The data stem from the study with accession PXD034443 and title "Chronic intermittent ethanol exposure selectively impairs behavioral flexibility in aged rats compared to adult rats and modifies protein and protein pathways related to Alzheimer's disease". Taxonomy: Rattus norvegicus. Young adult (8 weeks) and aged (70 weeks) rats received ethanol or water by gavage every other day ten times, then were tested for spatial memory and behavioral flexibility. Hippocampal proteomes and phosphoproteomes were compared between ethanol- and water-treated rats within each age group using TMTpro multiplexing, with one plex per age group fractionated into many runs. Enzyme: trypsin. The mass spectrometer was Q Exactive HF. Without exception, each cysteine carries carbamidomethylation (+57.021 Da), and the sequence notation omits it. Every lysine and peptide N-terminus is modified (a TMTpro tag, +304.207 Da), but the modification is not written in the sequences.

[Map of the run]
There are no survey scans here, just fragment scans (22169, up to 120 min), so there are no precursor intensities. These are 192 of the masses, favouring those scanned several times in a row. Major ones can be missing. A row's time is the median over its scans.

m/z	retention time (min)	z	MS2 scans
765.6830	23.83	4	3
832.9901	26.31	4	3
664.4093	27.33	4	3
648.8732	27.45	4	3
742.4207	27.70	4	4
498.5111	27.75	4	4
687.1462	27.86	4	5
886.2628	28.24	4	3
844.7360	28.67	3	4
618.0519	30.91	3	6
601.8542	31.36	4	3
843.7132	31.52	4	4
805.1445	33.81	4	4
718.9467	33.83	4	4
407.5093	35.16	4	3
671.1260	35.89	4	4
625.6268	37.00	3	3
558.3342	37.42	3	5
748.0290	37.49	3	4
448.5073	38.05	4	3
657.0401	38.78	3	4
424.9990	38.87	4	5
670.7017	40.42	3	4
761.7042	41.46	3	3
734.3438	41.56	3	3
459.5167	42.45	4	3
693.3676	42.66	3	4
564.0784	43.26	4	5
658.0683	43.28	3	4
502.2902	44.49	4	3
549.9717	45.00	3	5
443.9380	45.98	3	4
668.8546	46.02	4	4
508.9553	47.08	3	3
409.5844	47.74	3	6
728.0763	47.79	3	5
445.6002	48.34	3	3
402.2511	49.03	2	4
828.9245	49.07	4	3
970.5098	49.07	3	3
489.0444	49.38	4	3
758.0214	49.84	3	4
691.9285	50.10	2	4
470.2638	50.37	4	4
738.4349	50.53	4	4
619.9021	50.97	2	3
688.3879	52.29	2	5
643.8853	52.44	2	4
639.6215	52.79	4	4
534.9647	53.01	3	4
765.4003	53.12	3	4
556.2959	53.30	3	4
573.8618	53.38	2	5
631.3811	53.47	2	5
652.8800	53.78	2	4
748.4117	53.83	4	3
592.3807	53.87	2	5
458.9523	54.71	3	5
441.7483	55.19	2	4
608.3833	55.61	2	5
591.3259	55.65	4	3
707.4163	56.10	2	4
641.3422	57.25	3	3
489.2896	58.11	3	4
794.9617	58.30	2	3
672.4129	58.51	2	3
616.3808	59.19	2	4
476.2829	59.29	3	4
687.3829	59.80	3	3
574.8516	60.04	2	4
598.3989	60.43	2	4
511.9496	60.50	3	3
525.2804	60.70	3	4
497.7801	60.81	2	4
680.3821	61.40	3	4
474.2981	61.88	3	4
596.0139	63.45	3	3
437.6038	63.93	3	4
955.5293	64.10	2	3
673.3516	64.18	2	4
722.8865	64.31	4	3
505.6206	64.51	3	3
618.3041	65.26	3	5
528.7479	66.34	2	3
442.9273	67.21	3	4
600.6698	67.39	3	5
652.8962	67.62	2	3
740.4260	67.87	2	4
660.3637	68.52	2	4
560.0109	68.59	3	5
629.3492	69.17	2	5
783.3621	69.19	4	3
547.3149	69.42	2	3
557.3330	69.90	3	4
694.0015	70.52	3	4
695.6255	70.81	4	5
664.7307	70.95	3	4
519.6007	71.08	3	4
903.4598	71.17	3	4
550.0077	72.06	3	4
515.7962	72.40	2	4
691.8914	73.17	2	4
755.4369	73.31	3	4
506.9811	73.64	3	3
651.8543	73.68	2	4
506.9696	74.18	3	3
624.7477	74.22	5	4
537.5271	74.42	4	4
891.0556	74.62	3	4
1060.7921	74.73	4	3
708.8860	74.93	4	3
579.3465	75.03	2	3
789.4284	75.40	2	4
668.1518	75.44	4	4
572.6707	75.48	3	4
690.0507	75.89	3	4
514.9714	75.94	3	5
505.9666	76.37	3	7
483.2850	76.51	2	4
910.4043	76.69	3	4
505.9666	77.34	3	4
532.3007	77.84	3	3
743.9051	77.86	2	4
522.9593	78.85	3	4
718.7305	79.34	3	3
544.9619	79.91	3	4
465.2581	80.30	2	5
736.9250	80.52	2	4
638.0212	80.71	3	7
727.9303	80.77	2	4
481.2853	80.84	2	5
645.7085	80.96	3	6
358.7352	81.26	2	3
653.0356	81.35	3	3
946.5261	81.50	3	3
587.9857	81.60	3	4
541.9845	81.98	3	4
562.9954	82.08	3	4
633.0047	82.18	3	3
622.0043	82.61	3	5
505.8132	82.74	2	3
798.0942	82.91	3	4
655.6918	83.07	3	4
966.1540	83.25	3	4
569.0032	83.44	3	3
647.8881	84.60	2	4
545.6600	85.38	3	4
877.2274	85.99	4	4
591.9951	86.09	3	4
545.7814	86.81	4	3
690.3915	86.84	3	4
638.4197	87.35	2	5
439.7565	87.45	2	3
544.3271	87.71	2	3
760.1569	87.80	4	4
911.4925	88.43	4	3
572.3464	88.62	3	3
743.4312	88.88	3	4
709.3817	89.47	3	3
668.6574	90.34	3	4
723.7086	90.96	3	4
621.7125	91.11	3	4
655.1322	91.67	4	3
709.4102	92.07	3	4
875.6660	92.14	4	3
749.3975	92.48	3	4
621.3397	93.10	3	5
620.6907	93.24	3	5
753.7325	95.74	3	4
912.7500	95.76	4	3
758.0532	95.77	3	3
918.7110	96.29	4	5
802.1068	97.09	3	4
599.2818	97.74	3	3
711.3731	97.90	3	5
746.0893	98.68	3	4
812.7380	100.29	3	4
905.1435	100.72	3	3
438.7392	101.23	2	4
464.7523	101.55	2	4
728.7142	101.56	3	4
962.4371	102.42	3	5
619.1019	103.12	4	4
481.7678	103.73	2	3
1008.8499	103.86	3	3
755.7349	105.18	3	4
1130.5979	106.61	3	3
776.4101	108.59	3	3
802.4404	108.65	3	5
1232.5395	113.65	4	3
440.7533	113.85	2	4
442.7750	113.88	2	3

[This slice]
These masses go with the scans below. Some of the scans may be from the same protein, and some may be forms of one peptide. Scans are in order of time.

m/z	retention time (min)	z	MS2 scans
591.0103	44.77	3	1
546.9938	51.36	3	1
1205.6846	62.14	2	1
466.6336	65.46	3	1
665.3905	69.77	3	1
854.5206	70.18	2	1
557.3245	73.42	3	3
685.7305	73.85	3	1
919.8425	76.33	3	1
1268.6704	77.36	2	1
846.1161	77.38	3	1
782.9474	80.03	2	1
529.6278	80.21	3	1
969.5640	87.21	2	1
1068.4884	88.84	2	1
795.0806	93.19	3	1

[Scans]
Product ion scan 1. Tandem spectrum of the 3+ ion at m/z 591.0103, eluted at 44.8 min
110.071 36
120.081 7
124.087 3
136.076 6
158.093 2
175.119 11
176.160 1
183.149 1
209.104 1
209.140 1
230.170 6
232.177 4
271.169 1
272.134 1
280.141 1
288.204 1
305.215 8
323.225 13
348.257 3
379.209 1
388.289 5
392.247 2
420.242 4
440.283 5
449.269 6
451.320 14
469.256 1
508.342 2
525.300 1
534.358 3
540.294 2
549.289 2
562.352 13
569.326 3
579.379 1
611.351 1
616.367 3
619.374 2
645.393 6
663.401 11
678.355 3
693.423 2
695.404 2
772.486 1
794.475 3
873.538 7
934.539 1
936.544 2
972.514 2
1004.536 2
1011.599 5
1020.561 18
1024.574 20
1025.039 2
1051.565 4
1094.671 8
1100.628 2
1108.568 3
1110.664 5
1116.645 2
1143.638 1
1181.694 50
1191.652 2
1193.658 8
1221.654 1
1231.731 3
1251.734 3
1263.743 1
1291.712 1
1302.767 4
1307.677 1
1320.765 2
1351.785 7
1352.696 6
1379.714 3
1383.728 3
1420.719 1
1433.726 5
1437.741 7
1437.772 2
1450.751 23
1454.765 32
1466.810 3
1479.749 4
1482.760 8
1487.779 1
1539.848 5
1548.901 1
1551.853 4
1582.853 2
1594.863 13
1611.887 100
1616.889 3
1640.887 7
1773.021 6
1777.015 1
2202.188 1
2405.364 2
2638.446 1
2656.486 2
Proposed peptides:
1. DIKEHAFFR	secure
From: Protein kinase C beta type (Prkcb, P68403)
Assignments:
  110.071 immonium H
  175.119 y1
  305.215 whole tag
  1094.671 b4
  120.081 immonium F
  1351.785 y8
  1302.767 b6
  420.242 b1
  1231.731 b5
  616.367 b5^2
  540.294 y4
  392.247 a1
  158.093 y1-NH3
  469.256 y3
Likely also present: SGLTPLHVAAHYDNQK [z=4] - b2 449.269, y1 451.320, b3 562.352, y2 579.379, b4 663.401, y3 693.423, b6 873.538, y6 1108.568, b10 1251.734, b12 1551.853

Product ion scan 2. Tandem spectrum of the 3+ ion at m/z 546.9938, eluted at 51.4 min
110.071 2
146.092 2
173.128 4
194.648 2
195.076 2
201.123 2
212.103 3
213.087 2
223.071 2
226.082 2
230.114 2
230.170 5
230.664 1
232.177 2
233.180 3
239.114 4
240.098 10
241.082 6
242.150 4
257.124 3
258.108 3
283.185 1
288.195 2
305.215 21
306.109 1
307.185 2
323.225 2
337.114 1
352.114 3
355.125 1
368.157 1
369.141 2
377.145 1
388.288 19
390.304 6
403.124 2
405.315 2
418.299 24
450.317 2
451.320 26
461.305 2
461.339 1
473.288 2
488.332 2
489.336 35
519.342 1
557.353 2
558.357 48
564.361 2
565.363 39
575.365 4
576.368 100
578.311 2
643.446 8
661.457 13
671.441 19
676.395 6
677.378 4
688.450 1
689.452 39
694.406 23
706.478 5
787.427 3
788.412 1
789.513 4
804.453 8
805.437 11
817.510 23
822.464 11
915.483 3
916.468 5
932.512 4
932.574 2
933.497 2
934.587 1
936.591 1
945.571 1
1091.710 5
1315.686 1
Proposed peptides:
1. LASLQQENK	secure
From: Coiled-coil domain containing 6 (Ccdc6, D4AEK9)
Assignments:
  576.368 b3
  558.357 b3-H2O
  689.452 b4
  565.363 y2
  489.336 b2
  451.320 y1
  418.299 b1
  694.406 y3
  817.510 b5
  305.215 whole tag
  671.441 b4-H2O
  661.457 a4
  805.437 y4-NH3
  822.464 y4
  240.098 internal QE-H2O
  804.453 y4-H2O
  390.304 a1
  676.395 y3-H2O
  789.513 a5
  242.150 internal LQ
  173.128 internal SL-CO
  677.378 y3-NH3
  932.512 y5-H2O
  258.108 internal QE
  257.124 internal QQ
  933.497 y5-NH3
  230.114 internal QE-CO
  201.123 internal SL
  461.339 a2
  945.571 b6
  283.185 y2^2

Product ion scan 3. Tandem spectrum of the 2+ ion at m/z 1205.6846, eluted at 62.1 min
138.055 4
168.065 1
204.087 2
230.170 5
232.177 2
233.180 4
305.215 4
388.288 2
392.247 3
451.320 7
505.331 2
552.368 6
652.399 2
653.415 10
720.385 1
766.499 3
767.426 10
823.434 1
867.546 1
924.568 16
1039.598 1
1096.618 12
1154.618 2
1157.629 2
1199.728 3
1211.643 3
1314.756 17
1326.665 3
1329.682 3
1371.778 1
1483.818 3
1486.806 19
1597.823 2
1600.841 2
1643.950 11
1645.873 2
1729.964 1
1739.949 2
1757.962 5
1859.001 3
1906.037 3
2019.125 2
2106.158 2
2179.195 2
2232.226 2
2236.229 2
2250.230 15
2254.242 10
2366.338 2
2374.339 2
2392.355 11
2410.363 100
Proposed peptides:
1. SLFDKDGDGTITTK	secure
From: Calmodulin-1 (Calm1, P0DP29)
Assignments:
  2410.363 p
  1486.806 b8
  1314.756 b6
  924.568 y6
  1096.618 y8
  1643.950 y10
  653.415 y3
  767.426 b4
  451.320 y1
  552.368 y2
  1757.962 b11
  305.215 whole tag
  1859.001 b12
  1211.643 y9
  1906.037 y12
  766.499 y4
  1199.728 b5
  392.247 b1
  505.331 b2
  1739.949 b11-H2O
  652.399 b3
  2019.125 y13
  1039.598 y7
  867.546 y5
  1729.964 a11
  720.385 internal DKDG
  1371.778 b7

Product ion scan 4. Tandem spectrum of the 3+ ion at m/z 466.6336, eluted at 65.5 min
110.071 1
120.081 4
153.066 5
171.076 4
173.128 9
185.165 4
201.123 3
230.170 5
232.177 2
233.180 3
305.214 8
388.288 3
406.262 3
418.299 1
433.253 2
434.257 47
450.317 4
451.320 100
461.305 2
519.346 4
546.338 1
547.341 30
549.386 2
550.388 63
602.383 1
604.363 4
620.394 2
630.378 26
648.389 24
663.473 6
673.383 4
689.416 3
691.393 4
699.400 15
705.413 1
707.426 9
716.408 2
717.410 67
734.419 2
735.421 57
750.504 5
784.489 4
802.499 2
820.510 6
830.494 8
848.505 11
Proposed peptides:
1. ELTSLVK	secure
From: 18 kDa Sin3-associated polypeptide (Sap18, A0ABK0LBN4)
Assignments:
  451.320 y1
  717.410 b4-H2O
  550.388 y2
  735.421 b4
  434.257 b1
  547.341 b2
  630.378 b3-H2O
  648.389 b3
  848.505 b5
  173.128 internal SL-CO
  707.426 a4
  830.494 b5-H2O
  305.214 whole tag
  663.473 y3
  820.510 a5
  750.504 y4
  519.346 a2
  201.123 internal SL
  406.262 a1
  620.394 a3

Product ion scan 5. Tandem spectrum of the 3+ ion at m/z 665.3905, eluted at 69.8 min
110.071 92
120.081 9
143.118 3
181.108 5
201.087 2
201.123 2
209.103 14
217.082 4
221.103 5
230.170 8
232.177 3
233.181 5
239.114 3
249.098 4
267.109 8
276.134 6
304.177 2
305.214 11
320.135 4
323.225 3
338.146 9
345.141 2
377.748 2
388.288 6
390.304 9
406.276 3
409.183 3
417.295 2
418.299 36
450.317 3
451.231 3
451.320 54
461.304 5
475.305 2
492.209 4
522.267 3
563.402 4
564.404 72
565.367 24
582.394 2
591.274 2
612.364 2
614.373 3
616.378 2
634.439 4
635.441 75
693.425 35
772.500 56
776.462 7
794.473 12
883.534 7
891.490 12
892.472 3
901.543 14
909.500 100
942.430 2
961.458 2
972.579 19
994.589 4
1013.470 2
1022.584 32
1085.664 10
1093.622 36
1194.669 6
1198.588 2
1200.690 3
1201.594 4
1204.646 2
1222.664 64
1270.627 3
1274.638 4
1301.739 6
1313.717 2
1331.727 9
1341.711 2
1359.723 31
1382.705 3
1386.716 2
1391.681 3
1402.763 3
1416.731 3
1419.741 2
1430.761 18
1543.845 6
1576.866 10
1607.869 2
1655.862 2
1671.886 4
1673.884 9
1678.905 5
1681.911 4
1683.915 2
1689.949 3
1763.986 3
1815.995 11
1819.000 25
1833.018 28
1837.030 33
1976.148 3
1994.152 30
Proposed peptides:
1. IFQTDIAEHALK	secure
From: Arginine-hydroxylase NDUFAF5, mitochondrial (Ndufaf5, B2GV71)
Assignments:
  909.500 b5
  110.071 immonium H
  635.441 y3
  564.404 y2
  1222.664 b8
  772.500 y4
  451.320 y1
  418.299 b1
  1093.622 b7
  693.425 b3
  1022.584 b6
  1359.723 b9
  1994.152 p
  565.367 b2
  972.579 y6
  1430.761 b10
  901.543 y5
  209.103 internal HA
  794.473 b4
  891.490 b5-H2O
  305.214 whole tag
  1085.664 y7
  1576.866 y11
  1331.727 a9
  390.304 a1
  338.146 internal AEH
  120.081 immonium F
  267.109 internal EH
  883.534 y5-H2O
  776.462 b4-H2O
  1543.845 b11
  1194.669 a8
  1301.739 y9
  276.134 internal FQ
  181.108 internal HA-CO
  249.098 internal EH-H2O
  994.589 a6
  217.082 internal TD
  492.209 internal FQTD
  320.135 internal AEH-H2O
  1402.763 a10
  1200.690 y8
  409.183 internal AEHA
  892.472 b5-NH3
  451.231 internal IAEH
  239.114 internal EH-CO
  1341.711 b9-H2O
  1204.646 b8-H2O
  345.141 internal QTD
  201.087 internal AE

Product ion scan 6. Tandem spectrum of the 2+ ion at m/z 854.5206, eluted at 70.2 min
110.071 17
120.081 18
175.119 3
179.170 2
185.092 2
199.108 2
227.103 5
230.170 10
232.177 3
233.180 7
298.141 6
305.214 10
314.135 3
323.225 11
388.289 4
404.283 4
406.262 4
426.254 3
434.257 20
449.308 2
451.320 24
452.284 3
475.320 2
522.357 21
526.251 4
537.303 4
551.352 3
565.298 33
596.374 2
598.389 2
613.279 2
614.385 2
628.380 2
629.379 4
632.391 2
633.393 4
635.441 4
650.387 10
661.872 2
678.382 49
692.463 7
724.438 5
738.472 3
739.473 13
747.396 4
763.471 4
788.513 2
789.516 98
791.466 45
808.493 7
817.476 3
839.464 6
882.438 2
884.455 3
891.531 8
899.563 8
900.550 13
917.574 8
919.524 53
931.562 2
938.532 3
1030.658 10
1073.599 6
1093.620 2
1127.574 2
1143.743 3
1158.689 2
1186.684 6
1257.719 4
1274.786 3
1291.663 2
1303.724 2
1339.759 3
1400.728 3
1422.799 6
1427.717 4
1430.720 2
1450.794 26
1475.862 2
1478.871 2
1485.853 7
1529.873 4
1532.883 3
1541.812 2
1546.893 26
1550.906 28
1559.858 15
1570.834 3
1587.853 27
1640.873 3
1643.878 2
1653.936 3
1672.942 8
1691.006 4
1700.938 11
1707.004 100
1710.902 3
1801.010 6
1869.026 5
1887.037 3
Proposed peptides:
1. EMIIQPGIAK	secure
From: TBC1 domain family, member 13 (Tbc1d13, A0ABK0LAM5)
Assignments:
  789.516 y5
  919.524 b5
  678.382 b3
  791.466 b4
  565.298 b2
  451.320 y1
  522.357 y2
  434.257 b1
  900.550 y6-NH3
  1030.658 y7
  650.387 a3
  305.214 whole tag
  891.531 a5
  917.574 y6
  692.463 y4
  1073.599 b7
  1186.684 b8
  1257.719 b9
  537.303 a2
  763.471 a4
  635.441 y3
  629.379 y9-NH3^2
  406.262 a1
  1274.786 y9
  1143.743 y8
  452.284 internal IIQP
  1158.689 a8

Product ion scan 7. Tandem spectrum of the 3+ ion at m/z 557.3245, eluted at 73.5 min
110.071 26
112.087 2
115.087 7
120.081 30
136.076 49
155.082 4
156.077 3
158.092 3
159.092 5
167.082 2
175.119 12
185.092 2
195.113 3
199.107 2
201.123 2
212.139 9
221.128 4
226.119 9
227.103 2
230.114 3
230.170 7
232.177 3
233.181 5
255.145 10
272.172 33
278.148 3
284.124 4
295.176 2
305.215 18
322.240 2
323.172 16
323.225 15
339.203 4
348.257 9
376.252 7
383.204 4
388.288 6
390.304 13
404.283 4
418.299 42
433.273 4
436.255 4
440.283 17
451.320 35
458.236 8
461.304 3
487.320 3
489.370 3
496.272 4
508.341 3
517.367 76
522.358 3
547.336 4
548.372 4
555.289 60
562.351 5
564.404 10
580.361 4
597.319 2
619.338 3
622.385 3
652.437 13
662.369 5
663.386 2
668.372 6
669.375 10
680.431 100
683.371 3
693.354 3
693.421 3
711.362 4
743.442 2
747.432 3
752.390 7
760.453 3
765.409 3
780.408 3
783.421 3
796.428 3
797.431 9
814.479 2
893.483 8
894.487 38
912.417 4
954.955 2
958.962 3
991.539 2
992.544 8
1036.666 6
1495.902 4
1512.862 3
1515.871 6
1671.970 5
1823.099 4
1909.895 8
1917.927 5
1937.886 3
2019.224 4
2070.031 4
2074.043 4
Proposed peptides:
1. IVYPPQLPGEPR	secure
From: Large ribosomal subunit protein uL22m (Mrpl22, P0C2C0)
Assignments:
  680.431 b3
  517.367 b2
  555.289 y5
  136.076 immonium Y
  418.299 b1
  272.172 y2
  305.215 whole tag
  323.172 internal PPQ
  390.304 a1
  652.437 a3
  175.119 y1
  255.145 y2-NH3
  226.119 internal PQ
  893.483 y8
  458.236 y4
  668.372 y6
  383.204 y3-H2O
  284.124 internal PGE
  436.255 internal PPQL
  155.082 internal PG
  339.203 internal PQL
  158.092 y1-NH3
  489.370 a2
  278.148 y5^2
  796.428 y7
  195.113 internal PP
  227.103 internal EP
  112.087 immonium R-NH3
  199.107 internal EP-CO

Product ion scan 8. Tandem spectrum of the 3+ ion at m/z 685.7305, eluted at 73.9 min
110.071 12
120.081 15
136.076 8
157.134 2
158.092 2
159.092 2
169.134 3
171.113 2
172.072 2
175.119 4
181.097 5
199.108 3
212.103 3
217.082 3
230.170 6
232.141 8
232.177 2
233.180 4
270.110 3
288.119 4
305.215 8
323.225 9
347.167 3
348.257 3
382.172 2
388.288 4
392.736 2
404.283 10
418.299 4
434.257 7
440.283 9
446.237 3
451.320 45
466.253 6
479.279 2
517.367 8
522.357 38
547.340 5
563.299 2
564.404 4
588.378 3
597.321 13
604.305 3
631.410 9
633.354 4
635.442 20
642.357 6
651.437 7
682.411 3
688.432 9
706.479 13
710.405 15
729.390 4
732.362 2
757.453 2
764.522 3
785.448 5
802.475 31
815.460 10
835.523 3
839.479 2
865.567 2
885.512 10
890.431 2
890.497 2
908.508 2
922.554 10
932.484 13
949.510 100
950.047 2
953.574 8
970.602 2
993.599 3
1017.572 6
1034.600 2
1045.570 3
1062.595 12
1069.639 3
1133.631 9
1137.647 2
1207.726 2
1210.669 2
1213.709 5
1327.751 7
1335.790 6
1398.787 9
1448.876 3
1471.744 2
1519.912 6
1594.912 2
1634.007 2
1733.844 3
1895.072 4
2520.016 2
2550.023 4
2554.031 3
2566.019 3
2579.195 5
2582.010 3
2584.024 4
Proposed peptides:
1. VLNGNM(ox)LASEALAK	secure
From: inositol-1,4-bisphosphate 1-phosphatase (Inpp1, A0ABK0LV86)
Assignments:
  949.510 b6
  451.320 y1
  522.357 y2
  802.475 b5
  635.442 y3
  932.484 b6-NH3
  706.479 y4
  1062.595 b7
  404.283 b1
  885.512 b6-CH4SO
  922.554 y6
  688.432 b4
  1133.631 b8
  631.410 b3
  305.215 whole tag
  517.367 b2
  785.448 b5-NH3
  288.119 internal ASE
  835.523 y5
  993.599 y7
  1045.570 b7-NH3
  217.082 internal SE
  1069.639 b8-CH4SO
  270.110 internal ASE-H2O
  1034.600 a7
  172.072 internal NG
Likely also present: KLDAGNQLALIEEFHK [z=4] - y2 588.378, b6 1207.726, b7 1335.790, b8 1448.876, b9 1519.912

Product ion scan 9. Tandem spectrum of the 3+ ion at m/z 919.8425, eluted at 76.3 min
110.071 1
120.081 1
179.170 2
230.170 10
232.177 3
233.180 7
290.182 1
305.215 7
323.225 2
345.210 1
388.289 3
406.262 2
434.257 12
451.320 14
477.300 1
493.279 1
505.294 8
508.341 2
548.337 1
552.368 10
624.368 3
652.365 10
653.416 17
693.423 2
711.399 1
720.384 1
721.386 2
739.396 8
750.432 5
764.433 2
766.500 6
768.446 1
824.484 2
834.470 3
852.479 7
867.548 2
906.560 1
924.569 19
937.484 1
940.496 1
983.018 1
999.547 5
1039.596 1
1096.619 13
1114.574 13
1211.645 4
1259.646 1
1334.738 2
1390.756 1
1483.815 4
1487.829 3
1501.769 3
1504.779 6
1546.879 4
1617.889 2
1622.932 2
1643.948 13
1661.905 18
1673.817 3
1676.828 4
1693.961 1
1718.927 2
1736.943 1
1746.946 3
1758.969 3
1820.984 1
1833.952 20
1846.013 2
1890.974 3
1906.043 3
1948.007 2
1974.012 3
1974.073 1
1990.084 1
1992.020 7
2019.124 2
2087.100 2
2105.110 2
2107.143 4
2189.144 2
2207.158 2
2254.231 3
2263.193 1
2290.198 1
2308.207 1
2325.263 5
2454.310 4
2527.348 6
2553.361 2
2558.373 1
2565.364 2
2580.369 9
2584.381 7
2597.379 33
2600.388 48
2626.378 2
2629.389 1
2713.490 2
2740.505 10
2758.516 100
Compared with scan 3, this peptide measures about 347.15 Da heavier. Recurring here: that scan's y5, y6, y7, y8, y9, y10, y12 and y13. Moved by the same mass: that scan's b1 to 739.396 (b4 here), b2 to 852.479 (b5 here), b3 to 999.547 (b6 here), b4 to 1114.574 (b7 here), b5 to 1546.879 (b8 here).
Proposed peptides:
1. EAFSLFDKDGDGTITTK	secure
From: Calmodulin-1 (Calm1, P0DP29)
Assignments:
  1833.952 b11
  924.569 y6
  1661.905 b9
  653.416 y3
  451.320 y1
  1114.574 b7
  1643.948 y10
  1096.619 y8
  434.257 b1
  652.365 b3
  552.368 y2
  739.396 b4
  505.294 b2
  305.215 whole tag
  852.479 b5
  1992.020 b13
  766.500 y4
  999.547 b6
  1211.645 y9
  1546.879 b8
  1758.969 y11
  1974.012 b13-H2O
  1906.043 y12
  624.368 a3
  1890.974 b12
  834.470 b5-H2O
  2105.110 b14
  721.386 b4-H2O
  867.548 y5
  2019.124 y13
  406.262 a1
  2189.144 b15-NH3
  1718.927 b10
  824.484 a5
  2087.100 b14-H2O
  1039.596 y7
  548.337 internal DK
  477.300 a2
  720.384 internal DKDG
  937.484 b12-NH3^2
  120.081 immonium F
  711.399 a4
  906.560 y6-H2O

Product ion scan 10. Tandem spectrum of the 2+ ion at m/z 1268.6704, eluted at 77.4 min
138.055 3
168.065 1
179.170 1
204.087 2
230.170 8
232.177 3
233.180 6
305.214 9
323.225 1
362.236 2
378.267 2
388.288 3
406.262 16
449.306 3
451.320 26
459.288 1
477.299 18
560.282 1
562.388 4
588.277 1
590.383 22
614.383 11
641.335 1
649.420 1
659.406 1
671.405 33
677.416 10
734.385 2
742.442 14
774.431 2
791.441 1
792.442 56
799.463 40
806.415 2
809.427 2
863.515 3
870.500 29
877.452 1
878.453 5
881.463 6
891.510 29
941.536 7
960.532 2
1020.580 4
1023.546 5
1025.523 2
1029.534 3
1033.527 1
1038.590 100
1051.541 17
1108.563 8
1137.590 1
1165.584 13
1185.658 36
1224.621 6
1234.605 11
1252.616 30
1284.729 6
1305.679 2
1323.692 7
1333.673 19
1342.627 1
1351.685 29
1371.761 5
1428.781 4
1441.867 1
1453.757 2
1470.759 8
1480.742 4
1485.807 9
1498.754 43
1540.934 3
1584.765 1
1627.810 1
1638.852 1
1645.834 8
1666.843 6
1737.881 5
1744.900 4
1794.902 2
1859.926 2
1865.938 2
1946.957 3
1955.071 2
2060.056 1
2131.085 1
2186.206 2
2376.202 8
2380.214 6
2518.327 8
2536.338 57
Proposed peptides:
1. TALSDVCGGSVFPAAGAGYK	secure
From: inositol-1,4-bisphosphate 1-phosphatase (Inpp1, A0ABK0LV86)
Assignments:
  1038.590 y8
  2536.338 p
  792.442 b5
  1498.754 b12
  799.463 y5
  1185.658 y9
  671.405 y3
  1252.616 b10
  1351.685 b11
  870.500 y6
  891.510 b6
  451.320 y1
  590.383 b3
  1333.673 b11-H2O
  477.299 b2
  1051.541 b7
  406.262 b1
  742.442 y4
  1165.584 b9
  614.383 y2
  1234.605 b10-H2O
  677.416 b4
  1485.807 y13
  305.214 whole tag
  1645.834 y14
  1108.563 b8
  1470.759 a12
  1323.692 a11
  941.536 y7
  1284.729 y10
  1666.843 b14
  1224.621 a10
  1371.761 y11
  1023.546 a7
  1737.881 b15
  1744.900 y15
  1428.781 y12
  562.388 a3
  1480.742 b12-H2O
  863.515 a6
  1946.957 y17
  449.306 a2
  378.267 a1
  1865.938 b17
  1794.902 b16
  774.431 b5-H2O
  1859.926 y16
  459.288 b2-H2O
  1627.810 y14-H2O
  1033.527 b7-H2O
  649.420 a4
  659.406 b4-H2O
  1137.590 a9
  1638.852 a14
  2060.056 y18
  2131.085 y19

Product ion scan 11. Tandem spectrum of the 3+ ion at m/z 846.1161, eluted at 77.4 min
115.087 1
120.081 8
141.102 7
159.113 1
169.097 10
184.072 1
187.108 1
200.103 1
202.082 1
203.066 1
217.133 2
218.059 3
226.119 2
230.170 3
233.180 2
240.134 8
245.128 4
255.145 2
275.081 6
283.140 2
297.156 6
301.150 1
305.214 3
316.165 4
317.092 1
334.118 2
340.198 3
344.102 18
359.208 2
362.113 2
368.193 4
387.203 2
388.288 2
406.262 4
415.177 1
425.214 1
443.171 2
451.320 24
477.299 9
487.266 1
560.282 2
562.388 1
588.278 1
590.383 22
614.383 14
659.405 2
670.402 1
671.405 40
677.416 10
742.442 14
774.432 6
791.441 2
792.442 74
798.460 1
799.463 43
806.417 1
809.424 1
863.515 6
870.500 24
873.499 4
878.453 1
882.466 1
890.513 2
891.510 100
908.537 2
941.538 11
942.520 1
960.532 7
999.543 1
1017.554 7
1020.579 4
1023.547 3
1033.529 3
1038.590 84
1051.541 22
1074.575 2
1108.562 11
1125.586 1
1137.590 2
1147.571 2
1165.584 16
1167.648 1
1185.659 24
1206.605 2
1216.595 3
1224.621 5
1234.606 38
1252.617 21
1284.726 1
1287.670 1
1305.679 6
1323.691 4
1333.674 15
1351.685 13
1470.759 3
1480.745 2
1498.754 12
The same neutral mass as scan 10, at another charge and at about the same time. Recurring here: scan 10's y3, y4, y5, y6, y7, y8, y9 and y10.
Proposed peptides:
1. TALSDVCGGSVFPAAGAGYK	secure
From: inositol-1,4-bisphosphate 1-phosphatase (Inpp1, A0ABK0LV86)
Assignments:
  891.510 b6
  1038.590 y8
  792.442 b5
  799.463 y5
  671.405 y3
  1234.606 b10-H2O
  1185.659 y9
  451.320 y1
  870.500 y6
  1051.541 b7
  590.383 b3
  1252.617 b10
  1165.584 b9
  1333.674 b11-H2O
  614.383 y2
  742.442 y4
  1351.685 b11
  1498.754 b12
  941.538 y7
  1108.562 b8
  169.097 internal PA
  677.416 b4
  477.299 b2
  120.081 immonium F
  240.134 internal PAA
  141.102 internal PA-CO
  275.081 internal CGG
  774.432 b5-H2O
  863.515 a6
  297.156 internal PAAG
  1224.621 a10
  406.262 b1
  316.165 internal FPA
  1323.691 a11
  873.499 b6-H2O
  368.193 internal PAAGA
  245.128 internal FP
  1470.759 a12
  218.059 internal CG
  305.214 whole tag
  1033.529 b7-H2O
  1023.547 a7
  362.113 internal CGGS
  1137.590 a9
  217.133 internal FP-CO
  659.405 b4-H2O
  387.203 internal FPAA
  1147.571 b9-H2O
  1480.745 b12-H2O
  187.108 internal SV
  203.066 internal SD
  1284.726 y10
  562.388 a3
  425.214 internal PAAGAG
  301.150 internal GGSV
  184.072 internal GGS-H2O
  202.082 internal GGS
  200.103 internal AAG
  159.113 internal SV-CO

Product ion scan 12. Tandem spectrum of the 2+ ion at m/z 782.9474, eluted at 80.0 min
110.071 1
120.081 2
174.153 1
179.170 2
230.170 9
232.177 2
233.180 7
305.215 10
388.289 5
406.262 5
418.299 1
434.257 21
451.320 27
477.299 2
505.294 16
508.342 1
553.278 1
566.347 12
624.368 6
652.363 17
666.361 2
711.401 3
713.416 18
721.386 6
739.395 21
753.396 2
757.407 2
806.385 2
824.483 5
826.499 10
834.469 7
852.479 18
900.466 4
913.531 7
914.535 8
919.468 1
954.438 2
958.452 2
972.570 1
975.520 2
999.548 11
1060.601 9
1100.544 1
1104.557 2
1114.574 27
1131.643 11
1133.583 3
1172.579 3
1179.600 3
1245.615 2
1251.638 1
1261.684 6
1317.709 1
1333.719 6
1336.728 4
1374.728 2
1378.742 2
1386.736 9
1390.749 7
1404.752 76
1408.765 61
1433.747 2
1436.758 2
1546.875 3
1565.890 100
Relative to scan 9, this peptide measures about 1192.63 Da lighter. The peaks in common include that scan's b1, b2, b3, b4, b5, b6, b7 and y1. Moved by the same mass: that scan's y11 to 566.347 (y2 here), y12 to 713.416 (y3 here), y13 to 826.499 (y4 here).
Proposed peptides:
1. EAFSLFDK	secure
From: Calmodulin-1 (Calm1, P0DP29) (or a close relative)
Assignments:
  451.320 y1
  1114.574 b7
  739.395 b4
  434.257 b1
  713.416 y3
  852.479 b5
  652.363 b3
  505.294 b2
  566.347 y2
  999.548 b6
  1131.643 y7
  826.499 y4
  305.215 whole tag
  1060.601 y6
  914.535 y5 M+1
  834.469 b5-H2O
  913.531 y5
  624.368 a3
  721.386 b4-H2O
  824.483 a5
  406.262 a1
  711.401 a4
  477.299 a2
  120.081 immonium F

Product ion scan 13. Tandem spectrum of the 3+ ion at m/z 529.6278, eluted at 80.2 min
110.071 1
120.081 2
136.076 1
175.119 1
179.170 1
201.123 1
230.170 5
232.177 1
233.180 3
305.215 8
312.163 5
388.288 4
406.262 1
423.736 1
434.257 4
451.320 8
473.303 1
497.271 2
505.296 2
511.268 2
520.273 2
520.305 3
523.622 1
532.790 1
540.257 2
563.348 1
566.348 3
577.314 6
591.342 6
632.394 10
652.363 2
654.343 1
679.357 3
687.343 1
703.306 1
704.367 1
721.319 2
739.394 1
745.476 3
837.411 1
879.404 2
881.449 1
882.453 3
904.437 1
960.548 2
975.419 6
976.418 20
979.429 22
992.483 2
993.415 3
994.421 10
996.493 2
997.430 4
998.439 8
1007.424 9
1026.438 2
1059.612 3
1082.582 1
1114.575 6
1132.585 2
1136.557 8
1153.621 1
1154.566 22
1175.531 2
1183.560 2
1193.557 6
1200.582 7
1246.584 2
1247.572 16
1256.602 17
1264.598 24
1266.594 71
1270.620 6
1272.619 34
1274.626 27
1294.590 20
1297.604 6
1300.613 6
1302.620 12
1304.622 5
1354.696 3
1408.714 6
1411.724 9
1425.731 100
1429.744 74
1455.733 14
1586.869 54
Proposed peptides:
1. EAFSLFDK with a sodium ion in place of a proton (+21.982 Da); the site is not settled	outside chance
From: Calmodulin-1 (Calm1, P0DP29) (or a close relative), if the peptide is right
Assignments:
  1586.869 p
  451.320 y1
  1136.557 b7
  305.215 whole tag
  577.314 y7^2
  434.257 b1
  120.081 immonium F
  505.296 b2
  652.363 b3
  1082.582 y6
  406.262 a1
  532.790 y6-H2O^2
  1153.621 y7
  739.394 b4
  523.622 p-H2O^3

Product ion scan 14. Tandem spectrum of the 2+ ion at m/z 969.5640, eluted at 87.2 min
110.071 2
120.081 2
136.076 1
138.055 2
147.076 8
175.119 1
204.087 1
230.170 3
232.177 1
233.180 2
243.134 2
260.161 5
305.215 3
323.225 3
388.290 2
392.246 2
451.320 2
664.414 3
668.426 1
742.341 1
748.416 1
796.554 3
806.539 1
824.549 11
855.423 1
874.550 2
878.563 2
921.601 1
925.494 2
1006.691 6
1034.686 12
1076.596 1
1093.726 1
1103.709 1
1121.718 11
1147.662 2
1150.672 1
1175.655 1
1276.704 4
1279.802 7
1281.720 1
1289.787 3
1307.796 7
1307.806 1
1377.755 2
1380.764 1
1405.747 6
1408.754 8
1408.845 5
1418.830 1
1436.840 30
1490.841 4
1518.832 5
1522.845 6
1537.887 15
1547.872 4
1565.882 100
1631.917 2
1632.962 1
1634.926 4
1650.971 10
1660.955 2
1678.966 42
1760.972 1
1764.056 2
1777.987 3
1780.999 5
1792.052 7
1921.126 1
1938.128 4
Proposed peptides:
1. SKPISWEELLQ	secure
From: Striatin-interacting protein 1 (Strip1, G3V8E2)
Assignments:
  1565.882 b8
  1678.966 b9
  1436.840 b7
  1537.887 a8
  1034.686 b4
  824.549 b2
  1121.718 b5
  1650.971 a9
  147.076 y1
  1307.796 b6
  1279.802 a6
  1792.052 b10
  1006.691 a4
  1408.845 a7
  260.161 y2
  1938.128 p
  1547.872 b8-H2O
  305.215 whole tag
  1289.787 b6-H2O
  796.554 a2
  1660.955 b9-H2O
  392.246 b1
  1764.056 a10
  243.134 y2-NH3
  1103.709 b5-H2O
  1093.726 a5
  742.341 internal PISWEE
  921.601 b3
  1418.830 b7-H2O
  806.539 b2-H2O

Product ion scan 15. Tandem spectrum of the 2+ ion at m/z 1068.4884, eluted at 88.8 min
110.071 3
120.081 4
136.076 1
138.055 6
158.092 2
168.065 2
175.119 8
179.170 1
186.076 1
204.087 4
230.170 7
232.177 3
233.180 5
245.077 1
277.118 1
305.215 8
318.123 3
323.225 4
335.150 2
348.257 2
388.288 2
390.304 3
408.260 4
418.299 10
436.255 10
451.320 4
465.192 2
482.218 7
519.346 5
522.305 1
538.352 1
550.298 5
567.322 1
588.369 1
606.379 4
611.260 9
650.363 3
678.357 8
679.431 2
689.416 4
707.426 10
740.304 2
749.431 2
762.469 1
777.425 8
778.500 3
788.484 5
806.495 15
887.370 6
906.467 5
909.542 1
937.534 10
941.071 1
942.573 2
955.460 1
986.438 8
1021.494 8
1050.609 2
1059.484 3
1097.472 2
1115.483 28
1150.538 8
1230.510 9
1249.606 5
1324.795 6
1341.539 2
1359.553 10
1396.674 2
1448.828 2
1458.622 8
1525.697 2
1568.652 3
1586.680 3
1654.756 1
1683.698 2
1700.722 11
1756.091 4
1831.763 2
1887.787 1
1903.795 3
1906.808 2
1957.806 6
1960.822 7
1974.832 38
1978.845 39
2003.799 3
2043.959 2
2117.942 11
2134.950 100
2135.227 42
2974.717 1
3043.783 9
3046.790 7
Proposed peptides:
1. MNQVEDEVFEEFCR	secure
From: Structural maintenance of chromosomes protein 1A (Smc1a, Q9Z1M9)
Assignments:
  1115.483 y8
  1700.722 y13
  436.255 b1
  1359.553 y10
  1230.510 y9
  611.260 y4
  305.215 whole tag
  175.119 y1
  1458.622 y11
  678.357 b3
  1021.494 b6
  986.438 y7
  1150.538 b7
  777.425 b4
  482.218 y3
  887.370 y6
  1249.606 b8
  550.298 b2
  906.467 b5
  120.081 immonium F
  408.260 a1
  318.123 y2-NH3
  1586.680 y12
  1059.484 p-H2O^2
  650.363 a3
  740.304 y5
  1396.674 b9
  749.431 a4
  465.192 y3-NH3
  1683.698 y13-NH3
  1341.539 y10-H2O
  1097.472 y8-H2O
  158.092 y1-NH3
  335.150 y2
  1654.756 b11
  522.305 a2

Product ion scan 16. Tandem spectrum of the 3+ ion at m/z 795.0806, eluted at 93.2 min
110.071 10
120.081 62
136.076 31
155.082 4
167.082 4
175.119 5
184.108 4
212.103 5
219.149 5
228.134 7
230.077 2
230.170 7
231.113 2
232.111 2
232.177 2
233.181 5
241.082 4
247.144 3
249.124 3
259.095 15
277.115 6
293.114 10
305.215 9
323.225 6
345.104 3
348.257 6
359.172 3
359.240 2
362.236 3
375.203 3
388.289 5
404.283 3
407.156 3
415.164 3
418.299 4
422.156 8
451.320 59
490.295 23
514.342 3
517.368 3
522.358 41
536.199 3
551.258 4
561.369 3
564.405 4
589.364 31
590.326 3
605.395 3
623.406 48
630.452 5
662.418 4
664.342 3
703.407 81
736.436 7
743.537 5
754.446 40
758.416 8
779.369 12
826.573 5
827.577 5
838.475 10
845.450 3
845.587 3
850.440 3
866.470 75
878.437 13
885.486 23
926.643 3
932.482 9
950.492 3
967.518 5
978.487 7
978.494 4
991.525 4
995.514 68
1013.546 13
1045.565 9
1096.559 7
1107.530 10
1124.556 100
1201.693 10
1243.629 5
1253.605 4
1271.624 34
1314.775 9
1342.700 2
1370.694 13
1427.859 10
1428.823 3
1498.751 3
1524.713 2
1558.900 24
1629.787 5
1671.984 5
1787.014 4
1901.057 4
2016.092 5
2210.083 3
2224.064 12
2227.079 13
Proposed peptides:
1. GQVNYEEFVQMMTAK	secure
From: Calmodulin-1 (Calm1, P0DP29)
Assignments:
  1124.556 b7
  703.407 b4
  866.470 b5
  995.514 b6
  120.081 immonium F
  451.320 y1
  623.406 y3
  522.358 y2
  754.446 y4
  1271.624 b8
  136.076 immonium Y
  589.364 b3
  490.295 b2
  885.486 y5
  259.095 internal EE
  1013.546 y6
  1370.694 b9
  1107.530 b7-NH3
  838.475 a5
  293.114 internal YE
  305.215 whole tag
  422.156 internal YEE
  978.487 b6-NH3
  228.134 internal QV
  736.436 y4-H2O
  1096.559 a7
  219.149 internal FV-CO
  1243.629 a8
  1629.787 b11
  967.518 a6
  1253.605 b8-H2O
  241.082 internal EE-H2O
  407.156 internal NYE
  247.144 internal FV
  605.395 y3-H2O
  536.199 internal NYEE
  1498.751 b10
  375.203 internal FVQ
  362.236 b1
  561.369 a3
  359.172 internal VQM
  1342.700 a9

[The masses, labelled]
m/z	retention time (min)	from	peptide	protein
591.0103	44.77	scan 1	DIKEHAFFR	Prkcb
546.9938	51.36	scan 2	LASLQQENK	Ccdc6
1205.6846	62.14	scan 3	SLFDKDGDGTITTK	Calm1
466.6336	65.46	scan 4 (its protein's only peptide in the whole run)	ELTSLVK	Sap18 (rests on one peptide)
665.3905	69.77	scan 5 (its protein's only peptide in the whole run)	IFQTDIAEHALK	Ndufaf5 (rests on one peptide)
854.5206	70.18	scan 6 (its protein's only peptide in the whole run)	EMIIQPGIAK	Tbc1d13 (rests on one peptide)
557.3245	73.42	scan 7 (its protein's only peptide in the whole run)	IVYPPQLPGEPR	Mrpl22 (rests on one peptide)
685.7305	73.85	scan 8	VLNGNM(ox)LASEALAK	Inpp1
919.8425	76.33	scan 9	EAFSLFDKDGDGTITTK	Calm1
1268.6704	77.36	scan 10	TALSDVCGGSVFPAAGAGYK	Inpp1
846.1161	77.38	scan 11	TALSDVCGGSVFPAAGAGYK	Inpp1
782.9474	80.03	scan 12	EAFSLFDK	Calm1 (or a close relative)
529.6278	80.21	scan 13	EAFSLFDK, carrying a sodium ion in place of a proton (+21.982 Da) at an undetermined site (only a guess)	Calm1 (or a close relative), if the peptide is right
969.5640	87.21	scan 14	SKPISWEELLQ	Strip1
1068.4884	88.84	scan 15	MNQVEDEVFEEFCR	Smc1a
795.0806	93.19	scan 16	GQVNYEEFVQMMTAK	Calm1

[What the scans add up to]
- Scans 3, 9, 12 and 16: 4 peptides of Calmodulin-1 (Calm1, P0DP29). These scans cover residues 15-31 and 135-149 of its 149 residues. 1 of the peptides could also come from a close relative. Scan 13 may belong here too.
- Scans 8, 10 and 11: 2 peptides of inositol-1,4-bisphosphate 1-phosphatase (Inpp1, A0ABK0LV86). These scans cover residues 157-170 and 318-337 of its 443 residues.